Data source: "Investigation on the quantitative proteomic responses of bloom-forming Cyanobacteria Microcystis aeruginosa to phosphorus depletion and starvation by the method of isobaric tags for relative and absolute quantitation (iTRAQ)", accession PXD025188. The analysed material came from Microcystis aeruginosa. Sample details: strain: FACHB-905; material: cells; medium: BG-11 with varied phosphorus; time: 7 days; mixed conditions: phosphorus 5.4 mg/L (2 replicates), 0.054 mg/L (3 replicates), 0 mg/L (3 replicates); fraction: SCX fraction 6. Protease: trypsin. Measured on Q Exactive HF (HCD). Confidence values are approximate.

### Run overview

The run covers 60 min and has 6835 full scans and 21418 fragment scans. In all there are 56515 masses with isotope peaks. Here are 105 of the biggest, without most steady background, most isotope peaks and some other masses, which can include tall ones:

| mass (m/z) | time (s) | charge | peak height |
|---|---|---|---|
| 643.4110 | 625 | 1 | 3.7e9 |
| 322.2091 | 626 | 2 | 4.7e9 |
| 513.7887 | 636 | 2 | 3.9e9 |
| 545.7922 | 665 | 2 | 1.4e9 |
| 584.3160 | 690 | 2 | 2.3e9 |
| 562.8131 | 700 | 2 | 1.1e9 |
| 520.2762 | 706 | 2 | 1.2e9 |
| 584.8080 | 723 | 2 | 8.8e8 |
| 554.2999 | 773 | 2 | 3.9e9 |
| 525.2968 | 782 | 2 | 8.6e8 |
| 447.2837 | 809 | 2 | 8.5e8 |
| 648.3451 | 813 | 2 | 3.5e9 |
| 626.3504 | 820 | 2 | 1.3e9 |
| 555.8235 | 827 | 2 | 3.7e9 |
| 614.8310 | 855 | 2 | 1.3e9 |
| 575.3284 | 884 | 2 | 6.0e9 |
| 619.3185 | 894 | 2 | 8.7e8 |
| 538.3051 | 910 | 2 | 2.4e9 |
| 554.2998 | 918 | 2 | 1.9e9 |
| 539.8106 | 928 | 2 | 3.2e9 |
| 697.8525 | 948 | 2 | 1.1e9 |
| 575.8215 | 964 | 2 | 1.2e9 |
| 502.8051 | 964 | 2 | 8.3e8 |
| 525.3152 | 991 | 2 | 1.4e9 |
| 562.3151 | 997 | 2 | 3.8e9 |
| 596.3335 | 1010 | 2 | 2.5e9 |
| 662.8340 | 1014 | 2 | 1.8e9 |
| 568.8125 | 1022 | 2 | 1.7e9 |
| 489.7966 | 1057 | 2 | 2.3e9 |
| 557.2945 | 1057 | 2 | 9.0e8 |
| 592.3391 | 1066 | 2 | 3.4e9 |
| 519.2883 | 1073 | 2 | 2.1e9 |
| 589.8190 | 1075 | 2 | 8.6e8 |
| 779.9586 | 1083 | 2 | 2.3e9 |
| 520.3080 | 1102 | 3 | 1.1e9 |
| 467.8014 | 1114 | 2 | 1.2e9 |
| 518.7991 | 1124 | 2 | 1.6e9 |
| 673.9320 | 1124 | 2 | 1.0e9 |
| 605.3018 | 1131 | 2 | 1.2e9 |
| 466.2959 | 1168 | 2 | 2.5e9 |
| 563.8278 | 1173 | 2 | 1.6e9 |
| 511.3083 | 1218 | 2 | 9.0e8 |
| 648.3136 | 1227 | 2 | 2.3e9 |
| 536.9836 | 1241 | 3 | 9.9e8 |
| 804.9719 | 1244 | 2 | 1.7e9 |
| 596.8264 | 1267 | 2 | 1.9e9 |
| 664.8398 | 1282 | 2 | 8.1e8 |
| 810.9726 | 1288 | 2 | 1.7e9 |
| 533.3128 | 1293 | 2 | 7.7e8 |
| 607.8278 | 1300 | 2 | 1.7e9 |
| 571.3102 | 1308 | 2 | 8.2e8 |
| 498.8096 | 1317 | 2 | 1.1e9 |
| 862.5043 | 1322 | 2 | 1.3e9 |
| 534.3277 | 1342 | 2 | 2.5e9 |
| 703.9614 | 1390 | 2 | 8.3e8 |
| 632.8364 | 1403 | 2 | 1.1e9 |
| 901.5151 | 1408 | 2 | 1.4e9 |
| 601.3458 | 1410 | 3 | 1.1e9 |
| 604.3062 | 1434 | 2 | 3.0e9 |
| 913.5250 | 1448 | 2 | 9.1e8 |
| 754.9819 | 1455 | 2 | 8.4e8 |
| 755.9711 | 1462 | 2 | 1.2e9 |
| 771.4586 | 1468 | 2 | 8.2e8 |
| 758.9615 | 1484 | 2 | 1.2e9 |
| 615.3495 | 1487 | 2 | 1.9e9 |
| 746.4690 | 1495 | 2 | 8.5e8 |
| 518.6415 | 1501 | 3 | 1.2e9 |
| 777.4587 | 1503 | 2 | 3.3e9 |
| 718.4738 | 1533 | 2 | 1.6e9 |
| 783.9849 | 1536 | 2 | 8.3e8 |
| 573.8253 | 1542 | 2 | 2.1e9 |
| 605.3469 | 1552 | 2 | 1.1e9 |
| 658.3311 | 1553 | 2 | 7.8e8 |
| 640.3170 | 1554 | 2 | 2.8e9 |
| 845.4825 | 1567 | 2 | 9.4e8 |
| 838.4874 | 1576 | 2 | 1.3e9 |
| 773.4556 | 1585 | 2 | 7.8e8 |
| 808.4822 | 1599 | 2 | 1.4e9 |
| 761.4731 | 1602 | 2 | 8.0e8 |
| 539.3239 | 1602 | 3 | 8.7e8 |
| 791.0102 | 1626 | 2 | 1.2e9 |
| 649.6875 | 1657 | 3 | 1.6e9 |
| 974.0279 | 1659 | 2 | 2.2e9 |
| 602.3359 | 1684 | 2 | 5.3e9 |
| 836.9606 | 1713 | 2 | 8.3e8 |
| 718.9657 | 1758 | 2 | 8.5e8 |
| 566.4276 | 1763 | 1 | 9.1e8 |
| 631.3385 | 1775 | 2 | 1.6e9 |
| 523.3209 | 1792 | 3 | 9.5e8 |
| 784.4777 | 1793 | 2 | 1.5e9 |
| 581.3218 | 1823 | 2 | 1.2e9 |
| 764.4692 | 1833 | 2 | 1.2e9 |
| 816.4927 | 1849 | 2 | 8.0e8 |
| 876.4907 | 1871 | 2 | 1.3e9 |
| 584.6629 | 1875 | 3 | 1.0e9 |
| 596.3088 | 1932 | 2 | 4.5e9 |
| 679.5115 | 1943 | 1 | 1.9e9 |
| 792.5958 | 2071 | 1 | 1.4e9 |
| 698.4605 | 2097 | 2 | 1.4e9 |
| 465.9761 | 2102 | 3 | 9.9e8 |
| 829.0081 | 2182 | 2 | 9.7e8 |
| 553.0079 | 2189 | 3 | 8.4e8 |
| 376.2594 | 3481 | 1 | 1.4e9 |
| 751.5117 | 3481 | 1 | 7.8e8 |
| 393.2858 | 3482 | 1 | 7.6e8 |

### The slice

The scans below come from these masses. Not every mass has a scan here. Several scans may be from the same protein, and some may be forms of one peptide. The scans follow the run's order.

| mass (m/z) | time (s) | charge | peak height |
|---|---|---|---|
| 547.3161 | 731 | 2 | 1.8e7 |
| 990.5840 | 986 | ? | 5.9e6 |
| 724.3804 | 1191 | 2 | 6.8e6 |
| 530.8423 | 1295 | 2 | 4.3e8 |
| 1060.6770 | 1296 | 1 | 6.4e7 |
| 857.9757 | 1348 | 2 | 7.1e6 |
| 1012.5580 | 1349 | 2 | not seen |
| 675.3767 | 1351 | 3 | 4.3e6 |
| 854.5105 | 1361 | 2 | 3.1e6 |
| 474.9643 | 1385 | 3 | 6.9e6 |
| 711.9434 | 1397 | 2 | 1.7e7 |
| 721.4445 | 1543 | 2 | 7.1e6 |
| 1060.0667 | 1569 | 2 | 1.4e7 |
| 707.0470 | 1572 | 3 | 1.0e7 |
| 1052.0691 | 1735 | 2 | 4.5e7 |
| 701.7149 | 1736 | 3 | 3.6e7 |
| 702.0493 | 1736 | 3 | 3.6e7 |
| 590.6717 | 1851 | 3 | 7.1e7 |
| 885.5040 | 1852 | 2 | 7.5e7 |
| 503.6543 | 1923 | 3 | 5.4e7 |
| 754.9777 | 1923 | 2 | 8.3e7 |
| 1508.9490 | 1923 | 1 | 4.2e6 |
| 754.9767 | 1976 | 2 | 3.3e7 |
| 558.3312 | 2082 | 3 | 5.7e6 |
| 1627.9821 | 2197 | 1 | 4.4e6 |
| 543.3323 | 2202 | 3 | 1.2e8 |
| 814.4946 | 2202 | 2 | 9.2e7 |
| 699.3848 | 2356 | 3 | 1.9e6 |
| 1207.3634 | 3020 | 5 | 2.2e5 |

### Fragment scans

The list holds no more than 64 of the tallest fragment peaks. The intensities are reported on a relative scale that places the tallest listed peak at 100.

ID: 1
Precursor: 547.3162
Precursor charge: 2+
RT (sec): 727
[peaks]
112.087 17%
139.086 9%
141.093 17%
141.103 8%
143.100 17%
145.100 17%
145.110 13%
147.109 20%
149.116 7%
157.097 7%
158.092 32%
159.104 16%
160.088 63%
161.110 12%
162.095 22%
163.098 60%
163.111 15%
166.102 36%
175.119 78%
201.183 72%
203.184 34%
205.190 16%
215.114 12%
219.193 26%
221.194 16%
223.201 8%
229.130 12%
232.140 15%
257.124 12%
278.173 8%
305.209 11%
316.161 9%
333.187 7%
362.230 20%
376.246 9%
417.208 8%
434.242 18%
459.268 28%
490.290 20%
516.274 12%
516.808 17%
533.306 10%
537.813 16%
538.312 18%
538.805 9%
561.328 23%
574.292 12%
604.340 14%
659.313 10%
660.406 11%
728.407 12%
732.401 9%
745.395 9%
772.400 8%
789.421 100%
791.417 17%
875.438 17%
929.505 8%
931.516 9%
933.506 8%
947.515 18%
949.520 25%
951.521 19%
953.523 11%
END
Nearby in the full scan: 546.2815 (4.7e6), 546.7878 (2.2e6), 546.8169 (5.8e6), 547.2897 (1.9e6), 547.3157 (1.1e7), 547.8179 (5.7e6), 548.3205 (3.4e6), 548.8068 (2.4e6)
Fragment matches: {"imm(R-NH3)": 112.087, "y1-NH3": 158.092, "y1": 175.119, "y2-NH3": 215.114, "y2": 232.140, "y3-NH3": 316.161, "y3": 333.187, "b1": 362.230, "y4-NH3": 417.208, "y4": 434.242, "b2": 490.290, "y5-NH3": 516.274, "y5": 533.306, "parent-H2O^2": 538.312, "parent-NH3^2": 538.805, "b3": 561.328, "y6": 604.340, "b4": 660.406, "y7": 732.401}
Leading candidate: [+304.2054]-GQAVTTGR (99%)

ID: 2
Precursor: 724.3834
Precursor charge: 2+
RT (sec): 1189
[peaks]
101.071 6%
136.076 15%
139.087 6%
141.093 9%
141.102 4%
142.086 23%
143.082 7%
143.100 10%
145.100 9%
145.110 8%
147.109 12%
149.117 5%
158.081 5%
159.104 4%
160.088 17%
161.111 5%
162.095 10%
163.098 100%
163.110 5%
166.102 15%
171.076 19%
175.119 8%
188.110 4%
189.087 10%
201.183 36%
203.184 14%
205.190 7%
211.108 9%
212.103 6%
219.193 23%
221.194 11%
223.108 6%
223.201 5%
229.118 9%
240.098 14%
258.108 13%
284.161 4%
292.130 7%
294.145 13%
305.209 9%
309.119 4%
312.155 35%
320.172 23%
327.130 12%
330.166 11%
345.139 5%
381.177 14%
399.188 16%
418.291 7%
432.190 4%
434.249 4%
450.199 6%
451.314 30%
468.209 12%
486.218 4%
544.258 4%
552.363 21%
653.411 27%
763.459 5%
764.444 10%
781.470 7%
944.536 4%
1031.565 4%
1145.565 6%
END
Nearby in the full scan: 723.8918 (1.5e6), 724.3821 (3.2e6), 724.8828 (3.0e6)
Fragment matches: {"imm(Q)": 101.071, "imm(Y)": 136.076, "b1": 142.086, "b2-H2O": 211.108, "b2": 229.118, "b3-H2O": 312.155, "b3": 330.166, "b4-H2O": 399.188, "y1": 451.314, "b5-H2O": 486.218, "y2": 552.363, "y3": 653.411, "y4-H2O": 763.459, "y4-NH3": 764.444, "y4": 781.470, "y5": 944.536, "y6": 1031.565}
Leading candidate: [+42.0106]-VSTSSYQTTK[+304.2054] (99%)

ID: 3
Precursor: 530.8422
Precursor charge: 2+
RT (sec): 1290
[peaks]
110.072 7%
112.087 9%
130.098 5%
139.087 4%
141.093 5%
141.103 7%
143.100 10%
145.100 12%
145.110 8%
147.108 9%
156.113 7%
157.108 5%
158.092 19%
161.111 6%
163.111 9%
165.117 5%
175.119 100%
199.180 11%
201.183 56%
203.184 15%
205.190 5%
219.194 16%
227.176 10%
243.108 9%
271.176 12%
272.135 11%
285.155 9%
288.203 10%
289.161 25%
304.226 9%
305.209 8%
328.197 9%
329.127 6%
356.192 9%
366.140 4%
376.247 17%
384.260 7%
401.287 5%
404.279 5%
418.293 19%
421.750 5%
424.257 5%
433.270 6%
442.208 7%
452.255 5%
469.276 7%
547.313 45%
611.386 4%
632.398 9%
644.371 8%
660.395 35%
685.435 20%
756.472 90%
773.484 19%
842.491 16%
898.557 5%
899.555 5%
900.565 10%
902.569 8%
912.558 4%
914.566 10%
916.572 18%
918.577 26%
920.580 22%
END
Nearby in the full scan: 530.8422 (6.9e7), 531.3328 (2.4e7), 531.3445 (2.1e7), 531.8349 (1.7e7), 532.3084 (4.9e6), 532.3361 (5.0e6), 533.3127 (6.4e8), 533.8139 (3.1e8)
Fragment matches: {"imm(R-NH3)": 112.087, "y1-H2O": 157.108, "y1-NH3": 158.092, "y1": 175.119, "y2-NH3": 271.176, "internal-GNI": 285.155, "y2": 288.203, "b1": 376.247, "y3-NH3": 384.260, "y3": 401.287, "b2": 433.270, "b3": 547.313, "y5-NH3": 611.386, "b4": 660.395, "y6": 685.435, "b5": 773.484}
Leading candidate: [+304.2054]-AGNILIR (99%)

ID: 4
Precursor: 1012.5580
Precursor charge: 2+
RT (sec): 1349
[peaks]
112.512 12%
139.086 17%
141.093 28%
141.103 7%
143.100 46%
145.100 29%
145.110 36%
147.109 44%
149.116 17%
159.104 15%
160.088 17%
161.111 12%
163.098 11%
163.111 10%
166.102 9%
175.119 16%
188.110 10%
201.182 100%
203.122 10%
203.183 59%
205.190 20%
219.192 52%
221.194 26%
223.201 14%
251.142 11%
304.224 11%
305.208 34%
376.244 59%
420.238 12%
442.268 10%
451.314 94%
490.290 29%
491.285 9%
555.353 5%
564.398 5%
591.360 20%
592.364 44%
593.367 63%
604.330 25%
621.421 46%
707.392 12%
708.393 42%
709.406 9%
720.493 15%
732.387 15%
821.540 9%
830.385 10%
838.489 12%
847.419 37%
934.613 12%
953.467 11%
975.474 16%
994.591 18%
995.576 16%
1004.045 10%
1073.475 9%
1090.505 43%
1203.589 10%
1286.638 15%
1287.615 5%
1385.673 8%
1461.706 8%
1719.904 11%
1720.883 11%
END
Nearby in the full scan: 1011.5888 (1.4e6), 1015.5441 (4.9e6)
Fragment matches: {"whole tag": 305.208, "b1": 376.244, "y1": 451.314, "b2": 490.290, "y2": 564.398, "b3": 604.330, "y3": 621.421, "y4": 720.493, "b4": 732.387, "y5": 821.540, "b5-NH3": 830.385, "b5": 847.419, "y6": 934.613, "b6": 975.474, "parent-NH3^2": 1004.045, "b7-NH3": 1073.475, "b7": 1090.505, "b8": 1203.589, "b9-H2O": 1286.638, "b9-NH3": 1287.615, "b10-H2O": 1385.673}
Leading candidate: [+304.2054]-ANNQDQDLTVGIK[+304.2054] (99%)

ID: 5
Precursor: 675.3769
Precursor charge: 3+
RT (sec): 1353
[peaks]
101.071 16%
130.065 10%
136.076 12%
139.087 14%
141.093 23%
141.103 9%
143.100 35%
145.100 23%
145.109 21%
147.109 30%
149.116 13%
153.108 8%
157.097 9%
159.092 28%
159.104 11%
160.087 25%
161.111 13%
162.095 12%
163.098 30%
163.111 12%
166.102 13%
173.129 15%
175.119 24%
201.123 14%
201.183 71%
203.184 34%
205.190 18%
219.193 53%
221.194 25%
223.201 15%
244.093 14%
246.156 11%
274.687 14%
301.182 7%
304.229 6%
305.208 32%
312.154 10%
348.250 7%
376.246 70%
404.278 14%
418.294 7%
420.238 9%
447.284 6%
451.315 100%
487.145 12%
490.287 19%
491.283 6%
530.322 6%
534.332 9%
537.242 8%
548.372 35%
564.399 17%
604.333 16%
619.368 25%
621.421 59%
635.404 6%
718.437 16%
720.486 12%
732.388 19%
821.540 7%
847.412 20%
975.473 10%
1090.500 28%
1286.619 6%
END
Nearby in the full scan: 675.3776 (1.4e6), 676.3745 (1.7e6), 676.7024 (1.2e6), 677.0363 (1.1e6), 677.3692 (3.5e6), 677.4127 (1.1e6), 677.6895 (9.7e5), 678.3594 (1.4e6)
The same neutral mass as scan 4, in a different charge state and at about the same time. The peaks in common include that scan's b5, b6, b7, y1, y2, y3, y4 and y5.
Fragment matches: {"imm(Q)": 101.071, "whole tag": 305.208, "a1": 348.250, "b1": 376.246, "y1": 451.315, "b2": 490.287, "y2": 564.399, "b3": 604.333, "y3": 621.421, "y4": 720.486, "b4": 732.388, "y5": 821.540, "b5": 847.412, "b6": 975.473, "b7": 1090.500, "b9-H2O": 1286.619}
Leading candidate: [+304.2054]-ANNQDQDLTVGIK[+304.2054] (99%)

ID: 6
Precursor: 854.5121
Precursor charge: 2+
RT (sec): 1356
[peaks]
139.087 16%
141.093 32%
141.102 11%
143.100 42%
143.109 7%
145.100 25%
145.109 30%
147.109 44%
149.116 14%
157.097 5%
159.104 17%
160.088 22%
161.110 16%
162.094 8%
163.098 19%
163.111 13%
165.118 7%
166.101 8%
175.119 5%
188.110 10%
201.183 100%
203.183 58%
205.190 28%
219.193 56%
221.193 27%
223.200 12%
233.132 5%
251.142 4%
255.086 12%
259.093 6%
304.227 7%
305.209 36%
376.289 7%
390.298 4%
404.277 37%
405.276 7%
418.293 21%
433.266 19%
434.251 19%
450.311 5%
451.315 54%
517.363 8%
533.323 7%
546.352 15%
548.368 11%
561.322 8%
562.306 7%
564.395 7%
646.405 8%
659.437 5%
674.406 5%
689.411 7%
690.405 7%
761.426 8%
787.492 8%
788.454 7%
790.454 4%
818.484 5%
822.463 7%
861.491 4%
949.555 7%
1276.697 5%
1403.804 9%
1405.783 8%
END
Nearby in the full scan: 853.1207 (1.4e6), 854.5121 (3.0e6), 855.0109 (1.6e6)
Fragment matches: {"whole tag": 305.209, "a1": 405.276, "b1": 433.266, "y1": 451.315, "a2": 533.323, "b2": 561.322, "a3": 646.405, "b3": 674.406, "b4": 788.454, "y4-NH3": 790.454}
Leading candidate: [+304.2054]-QQLNIQEVK[+304.2054] (90%)

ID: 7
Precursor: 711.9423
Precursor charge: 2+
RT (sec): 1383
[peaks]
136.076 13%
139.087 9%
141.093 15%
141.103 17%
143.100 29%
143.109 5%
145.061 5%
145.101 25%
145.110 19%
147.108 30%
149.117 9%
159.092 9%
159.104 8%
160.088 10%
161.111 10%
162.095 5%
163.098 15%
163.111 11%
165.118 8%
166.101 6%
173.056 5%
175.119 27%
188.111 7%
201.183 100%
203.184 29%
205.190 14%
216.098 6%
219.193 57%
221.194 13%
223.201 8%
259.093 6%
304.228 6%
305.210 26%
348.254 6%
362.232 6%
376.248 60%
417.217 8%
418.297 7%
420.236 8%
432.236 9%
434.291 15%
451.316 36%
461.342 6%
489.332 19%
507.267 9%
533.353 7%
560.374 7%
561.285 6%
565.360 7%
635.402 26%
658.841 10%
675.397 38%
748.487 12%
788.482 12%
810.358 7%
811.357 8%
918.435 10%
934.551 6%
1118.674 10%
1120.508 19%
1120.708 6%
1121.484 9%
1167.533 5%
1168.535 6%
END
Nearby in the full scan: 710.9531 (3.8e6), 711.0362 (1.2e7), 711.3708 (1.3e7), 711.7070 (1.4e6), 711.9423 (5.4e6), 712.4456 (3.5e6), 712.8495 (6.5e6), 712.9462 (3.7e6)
Fragment matches: {"whole tag": 305.210, "a1": 348.254, "b1": 376.248, "y1-NH3": 434.291, "y1": 451.316, "a2": 461.342, "b2": 489.332, "b3": 560.374, "y3": 635.402, "b4": 675.397, "y4": 748.487, "b5": 788.482, "y6": 934.551}
Leading candidate: [+304.2054]-AIADLPSK[+304.2054] (99%)

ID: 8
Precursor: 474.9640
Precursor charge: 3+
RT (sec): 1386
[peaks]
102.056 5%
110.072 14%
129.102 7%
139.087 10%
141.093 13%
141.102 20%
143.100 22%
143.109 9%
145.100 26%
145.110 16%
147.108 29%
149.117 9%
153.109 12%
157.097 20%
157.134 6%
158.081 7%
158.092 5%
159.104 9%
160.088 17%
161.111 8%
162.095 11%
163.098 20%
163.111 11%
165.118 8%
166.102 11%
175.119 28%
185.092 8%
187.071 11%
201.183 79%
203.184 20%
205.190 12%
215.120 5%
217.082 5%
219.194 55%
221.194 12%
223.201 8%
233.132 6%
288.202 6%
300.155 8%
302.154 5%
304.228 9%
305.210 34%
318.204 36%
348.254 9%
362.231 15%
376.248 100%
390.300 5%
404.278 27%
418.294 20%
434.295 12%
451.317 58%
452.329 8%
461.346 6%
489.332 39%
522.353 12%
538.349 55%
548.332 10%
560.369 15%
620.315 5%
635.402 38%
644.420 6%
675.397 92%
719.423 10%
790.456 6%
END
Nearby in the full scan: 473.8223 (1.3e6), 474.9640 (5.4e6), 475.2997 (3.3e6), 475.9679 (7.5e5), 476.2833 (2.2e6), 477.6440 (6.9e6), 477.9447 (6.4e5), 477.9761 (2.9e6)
Same neutral mass as scan 7, at another charge and at about the same time. The peaks in common include that scan's b1, b2, b3, b4, y1 and y3.
Fragment matches: {"internal-IAD": 300.155, "whole tag": 305.210, "y3^2": 318.204, "a1": 348.254, "b1": 376.248, "y1-NH3": 434.295, "y1": 451.317, "b2": 489.332, "y2": 538.349, "b3": 560.369, "y3": 635.402, "b4": 675.397}
Leading candidate: [+304.2054]-AIADLPSK[+304.2054] (99%)

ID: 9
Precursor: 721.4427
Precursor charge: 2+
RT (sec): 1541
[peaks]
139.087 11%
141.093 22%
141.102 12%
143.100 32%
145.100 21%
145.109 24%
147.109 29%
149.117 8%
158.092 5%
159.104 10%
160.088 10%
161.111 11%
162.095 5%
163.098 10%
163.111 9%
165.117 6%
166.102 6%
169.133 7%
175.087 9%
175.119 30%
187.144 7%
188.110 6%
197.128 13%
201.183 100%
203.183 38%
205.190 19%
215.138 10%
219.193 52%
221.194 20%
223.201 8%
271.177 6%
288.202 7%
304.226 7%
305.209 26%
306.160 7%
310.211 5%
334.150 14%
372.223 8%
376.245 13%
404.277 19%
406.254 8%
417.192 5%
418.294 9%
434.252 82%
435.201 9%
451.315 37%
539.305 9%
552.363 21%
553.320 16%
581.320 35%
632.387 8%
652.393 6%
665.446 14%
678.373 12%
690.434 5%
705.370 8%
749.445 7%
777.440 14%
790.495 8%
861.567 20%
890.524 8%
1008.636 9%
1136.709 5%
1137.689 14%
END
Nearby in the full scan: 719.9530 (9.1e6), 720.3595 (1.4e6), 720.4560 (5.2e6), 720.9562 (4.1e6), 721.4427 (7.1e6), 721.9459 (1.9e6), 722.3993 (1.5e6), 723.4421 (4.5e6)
Fragment matches: {"whole tag": 305.209, "internal-PVI": 310.211, "a1": 406.254, "b1": 434.252, "y1": 451.315, "y2": 552.363, "a2": 553.320, "b2": 581.320, "y3": 665.446, "b3": 678.373, "a4": 749.445, "b4": 777.440, "y5": 861.567, "b5": 890.524, "y6": 1008.636}
Leading candidate: [+304.2054]-EFPVITK[+304.2054] (99%)

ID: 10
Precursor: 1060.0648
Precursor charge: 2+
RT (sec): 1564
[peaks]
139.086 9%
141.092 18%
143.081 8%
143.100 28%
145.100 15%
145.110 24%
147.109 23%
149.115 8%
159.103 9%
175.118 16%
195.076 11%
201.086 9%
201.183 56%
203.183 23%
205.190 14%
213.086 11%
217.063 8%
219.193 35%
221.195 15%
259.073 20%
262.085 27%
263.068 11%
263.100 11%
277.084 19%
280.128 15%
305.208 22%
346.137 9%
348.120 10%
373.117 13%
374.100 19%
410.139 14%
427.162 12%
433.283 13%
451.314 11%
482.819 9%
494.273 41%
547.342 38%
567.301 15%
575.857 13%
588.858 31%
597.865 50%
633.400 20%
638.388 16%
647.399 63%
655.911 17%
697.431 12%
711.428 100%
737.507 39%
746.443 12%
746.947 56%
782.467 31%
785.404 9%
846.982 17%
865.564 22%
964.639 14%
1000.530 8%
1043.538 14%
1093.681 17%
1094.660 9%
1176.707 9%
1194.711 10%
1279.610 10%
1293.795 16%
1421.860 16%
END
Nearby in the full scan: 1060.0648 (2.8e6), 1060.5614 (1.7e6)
Fragment matches: {"y2-NH3": 263.100, "y2": 280.128, "whole tag": 305.208, "internal-AEM[+15.9949]": 348.120, "y3-NH3": 410.139, "y3": 427.162, "b6-H2O^2": 638.388, "b6^2": 647.399, "b7^2": 711.428, "b1": 737.507, "b8^2": 746.947, "b9^2": 782.467, "b10^2": 846.982, "b2": 865.564, "b3": 964.639, "b4": 1093.681, "b5-H2O": 1176.707, "b5": 1194.711, "b6": 1293.795, "b7": 1421.860}
Leading candidate: [+304.2054]-K[+304.2054]QVETVQAAEM[+15.9949]NF (99%)

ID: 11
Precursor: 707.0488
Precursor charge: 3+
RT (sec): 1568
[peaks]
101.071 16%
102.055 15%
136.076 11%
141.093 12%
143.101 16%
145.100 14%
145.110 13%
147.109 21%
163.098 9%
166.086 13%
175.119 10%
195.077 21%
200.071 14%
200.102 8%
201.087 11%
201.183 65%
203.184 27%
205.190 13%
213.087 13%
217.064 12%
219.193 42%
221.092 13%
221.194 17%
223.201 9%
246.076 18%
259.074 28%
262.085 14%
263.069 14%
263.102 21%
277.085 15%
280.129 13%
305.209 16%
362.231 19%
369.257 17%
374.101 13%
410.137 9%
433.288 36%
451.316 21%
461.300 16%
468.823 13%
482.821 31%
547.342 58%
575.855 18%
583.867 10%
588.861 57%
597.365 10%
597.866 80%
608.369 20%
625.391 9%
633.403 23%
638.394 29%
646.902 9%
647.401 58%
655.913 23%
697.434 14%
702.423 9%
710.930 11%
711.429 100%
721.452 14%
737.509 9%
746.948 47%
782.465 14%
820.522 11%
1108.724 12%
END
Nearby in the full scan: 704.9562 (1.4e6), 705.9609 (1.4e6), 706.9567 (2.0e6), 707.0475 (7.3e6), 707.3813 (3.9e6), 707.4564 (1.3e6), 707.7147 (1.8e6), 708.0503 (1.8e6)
Same neutral mass as scan 10, at another charge and at about the same time. Shared peaks include that scan's b1, b6^2, b7^2, b8^2, b9^2 and y2.
Fragment matches: {"imm(Q)": 101.071, "imm(E)": 102.055, "y1": 166.086, "internal-QA": 200.102, "internal-AE": 201.087, "internal-EM[+15.9949]-H2O": 259.074, "internal-M[+15.9949]N": 262.085, "y2-NH3": 263.102, "internal-EM[+15.9949]": 277.085, "y2": 280.129, "whole tag": 305.209, "b1^2": 369.257, "y3-NH3": 410.137, "b2^2": 433.288, "b3^2": 482.821, "b4^2": 547.342, "b5-H2O^2": 588.861, "b5^2": 597.866, "b6-H2O^2": 638.394, "b6^2": 647.401, "b7-H2O^2": 702.423, "b7^2": 711.429, "b1": 737.509, "b8^2": 746.948, "b9^2": 782.465}
Leading candidate: [+304.2054]-K[+304.2054]QVETVQAAEM[+15.9949]NF (99%)

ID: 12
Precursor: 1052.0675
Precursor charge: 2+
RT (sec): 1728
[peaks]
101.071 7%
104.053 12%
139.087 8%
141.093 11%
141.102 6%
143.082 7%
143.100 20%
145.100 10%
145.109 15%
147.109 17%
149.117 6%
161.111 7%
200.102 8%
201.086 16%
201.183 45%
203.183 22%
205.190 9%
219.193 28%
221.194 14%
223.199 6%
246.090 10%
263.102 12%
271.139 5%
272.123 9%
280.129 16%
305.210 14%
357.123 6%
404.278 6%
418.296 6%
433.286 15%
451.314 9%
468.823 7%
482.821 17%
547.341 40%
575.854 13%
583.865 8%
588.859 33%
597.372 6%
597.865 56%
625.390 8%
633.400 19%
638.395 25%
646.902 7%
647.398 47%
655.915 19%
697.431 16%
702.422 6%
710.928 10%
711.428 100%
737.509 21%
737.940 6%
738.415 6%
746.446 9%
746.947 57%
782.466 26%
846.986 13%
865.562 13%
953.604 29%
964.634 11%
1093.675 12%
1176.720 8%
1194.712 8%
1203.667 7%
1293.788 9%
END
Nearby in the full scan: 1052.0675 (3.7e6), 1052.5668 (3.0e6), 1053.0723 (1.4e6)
Against scan 10, this peptide measures about 15.99 Da lighter. The peaks in common include that scan's b4, b6, b6^2, b7^2, b8^2, b9^2, b10^2 and y2.
Fragment matches: {"imm(Q)": 101.071, "imm(M)": 104.053, "y2-NH3": 263.102, "internal-QAA": 271.139, "internal-AAE": 272.123, "y2": 280.129, "whole tag": 305.210, "b6-H2O^2": 638.395, "b6^2": 647.398, "b7-H2O^2": 702.422, "b7^2": 711.428, "b1": 737.509, "b8-H2O^2": 737.940, "b8^2": 746.947, "b9^2": 782.466, "b10^2": 846.986, "b2": 865.562, "b3": 964.634, "b4": 1093.675, "b5-H2O": 1176.720, "b6": 1293.788}
Leading candidate: [+304.2054]-K[+304.2054]QVETVQAAEMNF (99%)

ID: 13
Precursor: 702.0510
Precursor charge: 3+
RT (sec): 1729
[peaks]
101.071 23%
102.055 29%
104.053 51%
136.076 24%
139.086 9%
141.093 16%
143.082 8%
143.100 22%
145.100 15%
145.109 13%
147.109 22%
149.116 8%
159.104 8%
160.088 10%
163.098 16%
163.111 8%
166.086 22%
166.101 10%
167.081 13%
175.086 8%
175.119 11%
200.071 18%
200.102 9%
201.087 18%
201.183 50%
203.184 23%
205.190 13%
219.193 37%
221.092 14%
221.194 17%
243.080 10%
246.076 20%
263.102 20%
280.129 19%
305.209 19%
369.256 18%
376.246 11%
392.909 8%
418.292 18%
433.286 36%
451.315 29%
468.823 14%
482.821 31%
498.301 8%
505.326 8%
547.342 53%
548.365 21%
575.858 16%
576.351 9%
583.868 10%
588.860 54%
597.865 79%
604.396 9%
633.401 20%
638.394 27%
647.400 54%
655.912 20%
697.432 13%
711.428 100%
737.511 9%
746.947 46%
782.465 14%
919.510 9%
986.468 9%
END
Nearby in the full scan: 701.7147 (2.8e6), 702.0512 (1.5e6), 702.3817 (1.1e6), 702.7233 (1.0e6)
Fragment matches: {"imm(Q)": 101.071, "imm(E)": 102.055, "imm(M)": 104.053, "internal-AA": 143.082, "y1": 166.086, "internal-QA": 200.102, "internal-AE": 201.087, "y2-NH3": 263.102, "y2": 280.129, "whole tag": 305.209, "b1^2": 369.256, "b2^2": 433.286, "b3^2": 482.821, "b4^2": 547.342, "b5-H2O^2": 588.860, "b5^2": 597.865, "b6-H2O^2": 638.394, "b6^2": 647.400, "b7^2": 711.428, "b1": 737.511, "b8^2": 746.947, "b9^2": 782.465}
Leading candidate: [+304.2054]-K[+304.2054]QVETVQAAEMNF selected as M+1 (99%)

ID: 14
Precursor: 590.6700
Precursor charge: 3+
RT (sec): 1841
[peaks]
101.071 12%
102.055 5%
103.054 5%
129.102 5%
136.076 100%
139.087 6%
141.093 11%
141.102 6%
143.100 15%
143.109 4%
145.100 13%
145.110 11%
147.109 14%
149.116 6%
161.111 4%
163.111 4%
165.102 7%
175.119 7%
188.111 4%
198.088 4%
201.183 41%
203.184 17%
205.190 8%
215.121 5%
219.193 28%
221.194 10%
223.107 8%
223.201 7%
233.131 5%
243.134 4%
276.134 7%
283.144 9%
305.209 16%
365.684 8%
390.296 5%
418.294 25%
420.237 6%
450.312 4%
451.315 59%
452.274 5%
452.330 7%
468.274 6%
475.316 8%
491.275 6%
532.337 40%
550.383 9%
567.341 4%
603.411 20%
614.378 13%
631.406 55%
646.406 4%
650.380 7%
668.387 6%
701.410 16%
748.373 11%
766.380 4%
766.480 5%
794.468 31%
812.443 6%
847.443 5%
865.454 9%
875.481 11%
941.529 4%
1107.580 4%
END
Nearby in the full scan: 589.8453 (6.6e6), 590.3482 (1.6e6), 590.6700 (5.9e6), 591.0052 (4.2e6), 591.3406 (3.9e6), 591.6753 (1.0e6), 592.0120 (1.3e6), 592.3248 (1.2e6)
Fragment matches: {"imm(Q)": 101.071, "imm(Y)": 136.076, "internal-FQ": 276.134, "whole tag": 305.209, "a1": 390.296, "b1": 418.294, "y1": 451.315, "b2": 475.316, "b3": 532.337, "a4": 603.411, "y2": 614.378, "b4": 631.406, "y3": 701.410, "b5": 794.468, "y4-NH3": 812.443, "b6": 941.529}
Leading candidate: [+304.2054]-LGGVYFQSYK[+304.2054] (99%)

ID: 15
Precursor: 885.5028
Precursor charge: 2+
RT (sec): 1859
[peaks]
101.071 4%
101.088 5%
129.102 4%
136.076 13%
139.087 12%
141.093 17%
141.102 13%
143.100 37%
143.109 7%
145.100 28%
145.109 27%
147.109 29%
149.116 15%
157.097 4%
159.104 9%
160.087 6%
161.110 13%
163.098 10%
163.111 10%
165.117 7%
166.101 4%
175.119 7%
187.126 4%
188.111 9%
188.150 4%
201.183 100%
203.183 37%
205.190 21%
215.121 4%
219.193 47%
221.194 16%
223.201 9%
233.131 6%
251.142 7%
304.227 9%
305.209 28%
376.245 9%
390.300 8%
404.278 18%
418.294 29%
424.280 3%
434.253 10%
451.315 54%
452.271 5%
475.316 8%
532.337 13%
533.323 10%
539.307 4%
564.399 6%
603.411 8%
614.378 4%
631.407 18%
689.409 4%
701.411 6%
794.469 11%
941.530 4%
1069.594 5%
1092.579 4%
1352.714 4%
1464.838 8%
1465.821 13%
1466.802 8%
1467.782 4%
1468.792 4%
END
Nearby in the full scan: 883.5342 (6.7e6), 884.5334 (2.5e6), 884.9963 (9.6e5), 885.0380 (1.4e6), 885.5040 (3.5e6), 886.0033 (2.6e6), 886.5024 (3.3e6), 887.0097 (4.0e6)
The same neutral mass as scan 14, in a different charge state and at about the same time. The peaks in common include scan 14's b2, b3, b4, b5, b6, y1, y2 and y3.
Fragment matches: {"imm(Q)": 101.071, "imm(Y)": 136.076, "whole tag": 305.209, "a1": 390.300, "b1": 418.294, "y1": 451.315, "b2": 475.316, "b3": 532.337, "a4": 603.411, "y2": 614.378, "b4": 631.407, "y3": 701.411, "b5": 794.469, "b6": 941.530, "b7": 1069.594, "y9": 1352.714}
Leading candidate: [+304.2054]-LGGVYFQSYK[+304.2054] (99%)

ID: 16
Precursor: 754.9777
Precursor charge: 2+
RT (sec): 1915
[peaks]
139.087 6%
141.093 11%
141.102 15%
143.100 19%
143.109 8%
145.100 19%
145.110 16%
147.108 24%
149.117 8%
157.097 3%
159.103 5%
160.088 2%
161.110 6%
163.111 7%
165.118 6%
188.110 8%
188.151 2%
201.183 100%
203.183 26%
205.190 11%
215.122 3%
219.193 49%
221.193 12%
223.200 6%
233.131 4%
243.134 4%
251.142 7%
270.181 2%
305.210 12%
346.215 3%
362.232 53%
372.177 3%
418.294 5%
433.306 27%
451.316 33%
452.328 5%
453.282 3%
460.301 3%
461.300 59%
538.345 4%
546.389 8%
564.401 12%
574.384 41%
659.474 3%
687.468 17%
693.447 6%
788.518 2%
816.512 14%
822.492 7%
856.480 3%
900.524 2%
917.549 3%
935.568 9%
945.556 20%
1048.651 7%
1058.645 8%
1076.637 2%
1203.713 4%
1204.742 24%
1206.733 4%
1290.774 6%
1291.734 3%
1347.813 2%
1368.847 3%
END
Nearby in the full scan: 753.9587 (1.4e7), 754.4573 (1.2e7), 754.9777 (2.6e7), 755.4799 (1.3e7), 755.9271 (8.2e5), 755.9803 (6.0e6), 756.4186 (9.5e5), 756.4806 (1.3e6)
Fragment matches: {"whole tag": 305.210, "b1": 362.232, "internal-LEE": 372.177, "a2": 433.306, "y1": 451.316, "b2": 461.300, "a3": 546.389, "y2": 564.401, "b3": 574.384, "a4": 659.474, "b4": 687.468, "y3": 693.447, "a5": 788.518, "b5": 816.512, "y4": 822.492, "y5-H2O": 917.549, "y5": 935.568, "b6": 945.556, "y6": 1048.651, "b7": 1058.645}
Leading candidate: [+304.2054]-GVILEELK[+304.2054] (99%)

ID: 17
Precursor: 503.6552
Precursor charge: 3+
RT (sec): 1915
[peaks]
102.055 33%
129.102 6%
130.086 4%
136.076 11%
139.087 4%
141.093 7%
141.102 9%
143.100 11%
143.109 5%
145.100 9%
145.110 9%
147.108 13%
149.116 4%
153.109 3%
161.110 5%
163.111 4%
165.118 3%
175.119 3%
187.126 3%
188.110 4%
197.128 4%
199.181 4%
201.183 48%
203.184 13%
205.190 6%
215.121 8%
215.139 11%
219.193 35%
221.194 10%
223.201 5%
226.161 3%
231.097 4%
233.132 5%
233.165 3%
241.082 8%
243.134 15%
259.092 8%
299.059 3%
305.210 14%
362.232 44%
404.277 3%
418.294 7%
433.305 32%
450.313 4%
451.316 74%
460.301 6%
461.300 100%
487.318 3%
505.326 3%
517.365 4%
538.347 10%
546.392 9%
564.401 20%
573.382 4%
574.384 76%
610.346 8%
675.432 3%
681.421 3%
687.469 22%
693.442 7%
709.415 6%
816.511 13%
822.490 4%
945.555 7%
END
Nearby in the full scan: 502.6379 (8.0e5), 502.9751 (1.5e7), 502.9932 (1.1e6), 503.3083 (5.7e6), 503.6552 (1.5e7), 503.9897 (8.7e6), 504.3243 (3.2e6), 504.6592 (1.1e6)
Same neutral mass as scan 16, at another charge and at about the same time. Recurring here: scan 16's b3, b4, b5, b6, y1, y2, y3 and y4.
Fragment matches: {"imm(E)": 102.055, "internal-LE-CO": 215.139, "y1^2": 226.161, "internal-EE-CO": 231.097, "internal-EE-H2O": 241.082, "internal-LE": 243.134, "internal-EE": 259.092, "whole tag": 305.210, "b1": 362.232, "a2": 433.305, "y1": 451.316, "b2": 461.300, "a3": 546.392, "y2": 564.401, "b3": 574.384, "y3-H2O": 675.432, "b4": 687.469, "y3": 693.442, "b5": 816.511, "y4": 822.490, "b6": 945.555}
Leading candidate: [+304.2054]-GVILEELK[+304.2054] (99%)

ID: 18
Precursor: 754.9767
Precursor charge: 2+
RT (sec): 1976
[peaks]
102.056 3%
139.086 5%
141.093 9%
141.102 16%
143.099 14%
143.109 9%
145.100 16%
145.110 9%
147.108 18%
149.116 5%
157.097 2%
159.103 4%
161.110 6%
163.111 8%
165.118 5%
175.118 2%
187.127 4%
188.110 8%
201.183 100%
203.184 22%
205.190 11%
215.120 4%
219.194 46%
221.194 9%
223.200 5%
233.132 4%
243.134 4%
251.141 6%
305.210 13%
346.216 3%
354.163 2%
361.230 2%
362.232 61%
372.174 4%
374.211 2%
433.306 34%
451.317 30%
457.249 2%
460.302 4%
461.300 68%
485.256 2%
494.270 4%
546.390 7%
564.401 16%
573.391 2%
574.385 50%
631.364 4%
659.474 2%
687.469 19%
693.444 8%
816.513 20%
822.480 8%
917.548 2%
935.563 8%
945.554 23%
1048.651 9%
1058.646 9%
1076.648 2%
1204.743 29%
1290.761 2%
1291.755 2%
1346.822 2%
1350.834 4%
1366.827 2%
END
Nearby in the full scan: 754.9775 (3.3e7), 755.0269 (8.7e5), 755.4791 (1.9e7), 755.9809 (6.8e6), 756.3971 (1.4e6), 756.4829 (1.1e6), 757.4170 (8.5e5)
Same precursor as scan 16. Shared peaks include scan 16's b6, b7, y1, y2, y3, y4, y5 and y6.
Fragment matches: {"imm(E)": 102.056, "internal-LE": 243.134, "whole tag": 305.210, "internal-LEE-H2O": 354.163, "b1": 362.232, "internal-LEE": 372.174, "a2": 433.306, "y1": 451.317, "b2": 461.300, "internal-ILEE": 485.256, "a3": 546.390, "y2": 564.401, "b3": 574.385, "a4": 659.474, "b4": 687.469, "y3": 693.444, "b5": 816.513, "y4": 822.480, "y5-H2O": 917.548, "y5": 935.563, "b6": 945.554, "y6": 1048.651, "b7": 1058.646}
Leading candidate: [+304.2054]-GVILEELK[+304.2054] (99%)

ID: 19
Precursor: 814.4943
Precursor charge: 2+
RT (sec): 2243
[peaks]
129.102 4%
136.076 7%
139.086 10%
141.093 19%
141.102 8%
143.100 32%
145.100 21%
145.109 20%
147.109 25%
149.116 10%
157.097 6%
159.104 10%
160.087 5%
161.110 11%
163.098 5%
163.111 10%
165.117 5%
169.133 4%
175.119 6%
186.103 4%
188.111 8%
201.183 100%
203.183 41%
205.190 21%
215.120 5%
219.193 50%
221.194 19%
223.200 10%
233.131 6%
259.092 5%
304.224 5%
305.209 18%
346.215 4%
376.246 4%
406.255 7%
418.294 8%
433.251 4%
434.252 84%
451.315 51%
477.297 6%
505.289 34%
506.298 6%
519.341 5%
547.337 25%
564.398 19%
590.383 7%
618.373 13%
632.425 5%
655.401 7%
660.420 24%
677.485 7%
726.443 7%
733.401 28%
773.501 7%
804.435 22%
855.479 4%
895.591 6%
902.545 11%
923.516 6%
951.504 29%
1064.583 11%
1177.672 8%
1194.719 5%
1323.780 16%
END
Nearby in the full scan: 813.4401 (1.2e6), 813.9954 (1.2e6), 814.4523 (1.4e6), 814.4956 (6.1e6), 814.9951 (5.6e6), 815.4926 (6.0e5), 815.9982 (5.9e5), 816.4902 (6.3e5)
Fragment matches: {"whole tag": 305.209, "a1": 406.255, "b1": 434.252, "y1": 451.315, "a2": 477.297, "b2": 505.289, "y2": 564.398, "a3": 590.383, "b3": 618.373, "y3": 677.485, "b4": 733.401, "b5": 804.435, "y5": 895.591, "b6": 951.504, "b7": 1064.583, "b8": 1177.672, "y8": 1194.719}
Leading candidate: [+304.2054]-EAIDAFILK[+304.2054] (90%)

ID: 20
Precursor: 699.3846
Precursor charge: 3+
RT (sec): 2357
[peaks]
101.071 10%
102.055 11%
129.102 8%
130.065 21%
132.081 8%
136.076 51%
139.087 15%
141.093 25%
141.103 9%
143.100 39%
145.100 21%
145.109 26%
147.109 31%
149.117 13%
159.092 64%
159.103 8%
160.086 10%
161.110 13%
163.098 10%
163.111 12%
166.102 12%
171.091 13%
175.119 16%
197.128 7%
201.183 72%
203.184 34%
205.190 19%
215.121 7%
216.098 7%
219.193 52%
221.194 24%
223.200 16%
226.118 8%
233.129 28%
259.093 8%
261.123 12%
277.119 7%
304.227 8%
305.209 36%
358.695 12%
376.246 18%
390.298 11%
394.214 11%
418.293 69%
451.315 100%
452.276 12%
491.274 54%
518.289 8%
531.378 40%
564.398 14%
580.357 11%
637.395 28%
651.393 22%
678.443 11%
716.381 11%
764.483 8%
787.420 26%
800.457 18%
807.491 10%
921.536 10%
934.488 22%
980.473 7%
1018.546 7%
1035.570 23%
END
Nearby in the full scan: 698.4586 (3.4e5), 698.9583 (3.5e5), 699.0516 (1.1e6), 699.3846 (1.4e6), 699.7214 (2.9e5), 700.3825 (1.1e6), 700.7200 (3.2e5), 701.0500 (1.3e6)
Fragment matches: {"imm(E)": 102.055, "imm(Y)": 136.076, "imm(W)": 159.092, "whole tag": 305.209, "a1": 390.298, "b1": 418.293, "y1": 451.315, "b2": 531.378, "y2": 637.395, "b3": 678.443, "y3": 800.457, "b4": 807.491, "b5": 921.536, "b6-NH3": 1018.546, "b6": 1035.570}
Leading candidate: [+304.2054]-IIFENNPYYWK[+304.2054] selected as M+1 (99%)

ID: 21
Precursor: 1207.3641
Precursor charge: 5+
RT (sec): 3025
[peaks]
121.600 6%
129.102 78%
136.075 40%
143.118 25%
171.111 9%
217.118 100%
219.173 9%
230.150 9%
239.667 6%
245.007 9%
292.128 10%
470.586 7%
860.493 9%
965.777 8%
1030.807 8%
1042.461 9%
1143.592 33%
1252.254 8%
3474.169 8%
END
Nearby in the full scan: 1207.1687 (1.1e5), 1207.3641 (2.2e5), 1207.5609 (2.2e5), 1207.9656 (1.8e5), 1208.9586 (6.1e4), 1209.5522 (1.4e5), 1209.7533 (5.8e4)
Fragment matches: none
Leading candidate: no peptide assigned

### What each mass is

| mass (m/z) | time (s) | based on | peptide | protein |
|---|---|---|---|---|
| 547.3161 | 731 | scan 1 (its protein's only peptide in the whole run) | [+304.2054]-GQAVTTGR | Uncharacterized protein (B0JNW3) (rests on one peptide) |
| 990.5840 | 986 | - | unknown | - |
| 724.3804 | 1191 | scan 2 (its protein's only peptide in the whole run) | [+42.0106]-VSTSSYQTTK[+304.2054] | hemL (rests on one peptide) |
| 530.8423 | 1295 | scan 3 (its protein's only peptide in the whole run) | [+304.2054]-AGNILIR | rpmA (rests on one peptide) |
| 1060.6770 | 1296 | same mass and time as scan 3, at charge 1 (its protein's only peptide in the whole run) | [+304.2054]-AGNILIR | rpmA (rests on one peptide) |
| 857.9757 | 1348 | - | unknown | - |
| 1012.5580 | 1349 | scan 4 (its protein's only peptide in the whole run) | [+304.2054]-ANNQDQDLTVGIK[+304.2054] | gltS (rests on one peptide) |
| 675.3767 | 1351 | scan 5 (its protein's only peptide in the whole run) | [+304.2054]-ANNQDQDLTVGIK[+304.2054] | gltS (rests on one peptide) |
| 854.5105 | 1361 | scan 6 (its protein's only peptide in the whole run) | [+304.2054]-QQLNIQEVK[+304.2054] | Uncharacterized protein (B0JIJ7) (rests on one peptide) |
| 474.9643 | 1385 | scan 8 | [+304.2054]-AIADLPSK[+304.2054] | rplJ |
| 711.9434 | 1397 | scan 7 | [+304.2054]-AIADLPSK[+304.2054] | rplJ |
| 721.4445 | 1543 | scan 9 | [+304.2054]-EFPVITK[+304.2054] | Extracellular solute-binding protein (B0JP35) |
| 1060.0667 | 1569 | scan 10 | [+304.2054]-K[+304.2054]QVETVQAAEM[+15.9949]NF | petA |
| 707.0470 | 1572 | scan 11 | [+304.2054]-K[+304.2054]QVETVQAAEM[+15.9949]NF | petA |
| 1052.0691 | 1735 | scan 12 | [+304.2054]-K[+304.2054]QVETVQAAEMNF | petA |
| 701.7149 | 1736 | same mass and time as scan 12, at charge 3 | [+304.2054]-K[+304.2054]QVETVQAAEMNF | petA |
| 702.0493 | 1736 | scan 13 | [+304.2054]-K[+304.2054]QVETVQAAEMNF selected as M+1 | petA |
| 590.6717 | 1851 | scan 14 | [+304.2054]-LGGVYFQSYK[+304.2054] | petA |
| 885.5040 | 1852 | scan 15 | [+304.2054]-LGGVYFQSYK[+304.2054] | petA |
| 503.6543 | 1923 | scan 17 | [+304.2054]-GVILEELK[+304.2054] | rplJ |
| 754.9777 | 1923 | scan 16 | [+304.2054]-GVILEELK[+304.2054] | rplJ |
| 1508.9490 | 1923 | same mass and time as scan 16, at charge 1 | [+304.2054]-GVILEELK[+304.2054] | rplJ |
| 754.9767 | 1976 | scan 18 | [+304.2054]-GVILEELK[+304.2054] | rplJ |
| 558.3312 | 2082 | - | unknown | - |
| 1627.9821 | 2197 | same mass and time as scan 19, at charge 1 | [+304.2054]-EAIDAFILK[+304.2054] | argG |
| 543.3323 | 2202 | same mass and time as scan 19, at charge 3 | [+304.2054]-EAIDAFILK[+304.2054] | argG |
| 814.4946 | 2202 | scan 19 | [+304.2054]-EAIDAFILK[+304.2054] | argG |
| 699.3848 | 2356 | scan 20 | [+304.2054]-IIFENNPYYWK[+304.2054] selected as M+1 | Extracellular solute-binding protein (B0JP35) |
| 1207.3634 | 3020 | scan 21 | unknown | - |

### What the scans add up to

- Scans 7, 8, 16, 17 and 18: 2 peptides of Large ribosomal subunit protein uL10 (rplJ, B0JTA6). These scans cover residues 9-16 and 130-137 of its 182 residues.
- Scans 9 and 20: 2 peptides of Extracellular solute-binding protein (MAE_05240, B0JP35). These scans cover residues 139-145 and 221-231 of its 580 residues.
- Scans 10, 11, 12, 13, 14 and 15: 2 peptides of Cytochrome f (petA, B0JXB8). These scans cover residues 142-151 and 316-328 of its 328 residues.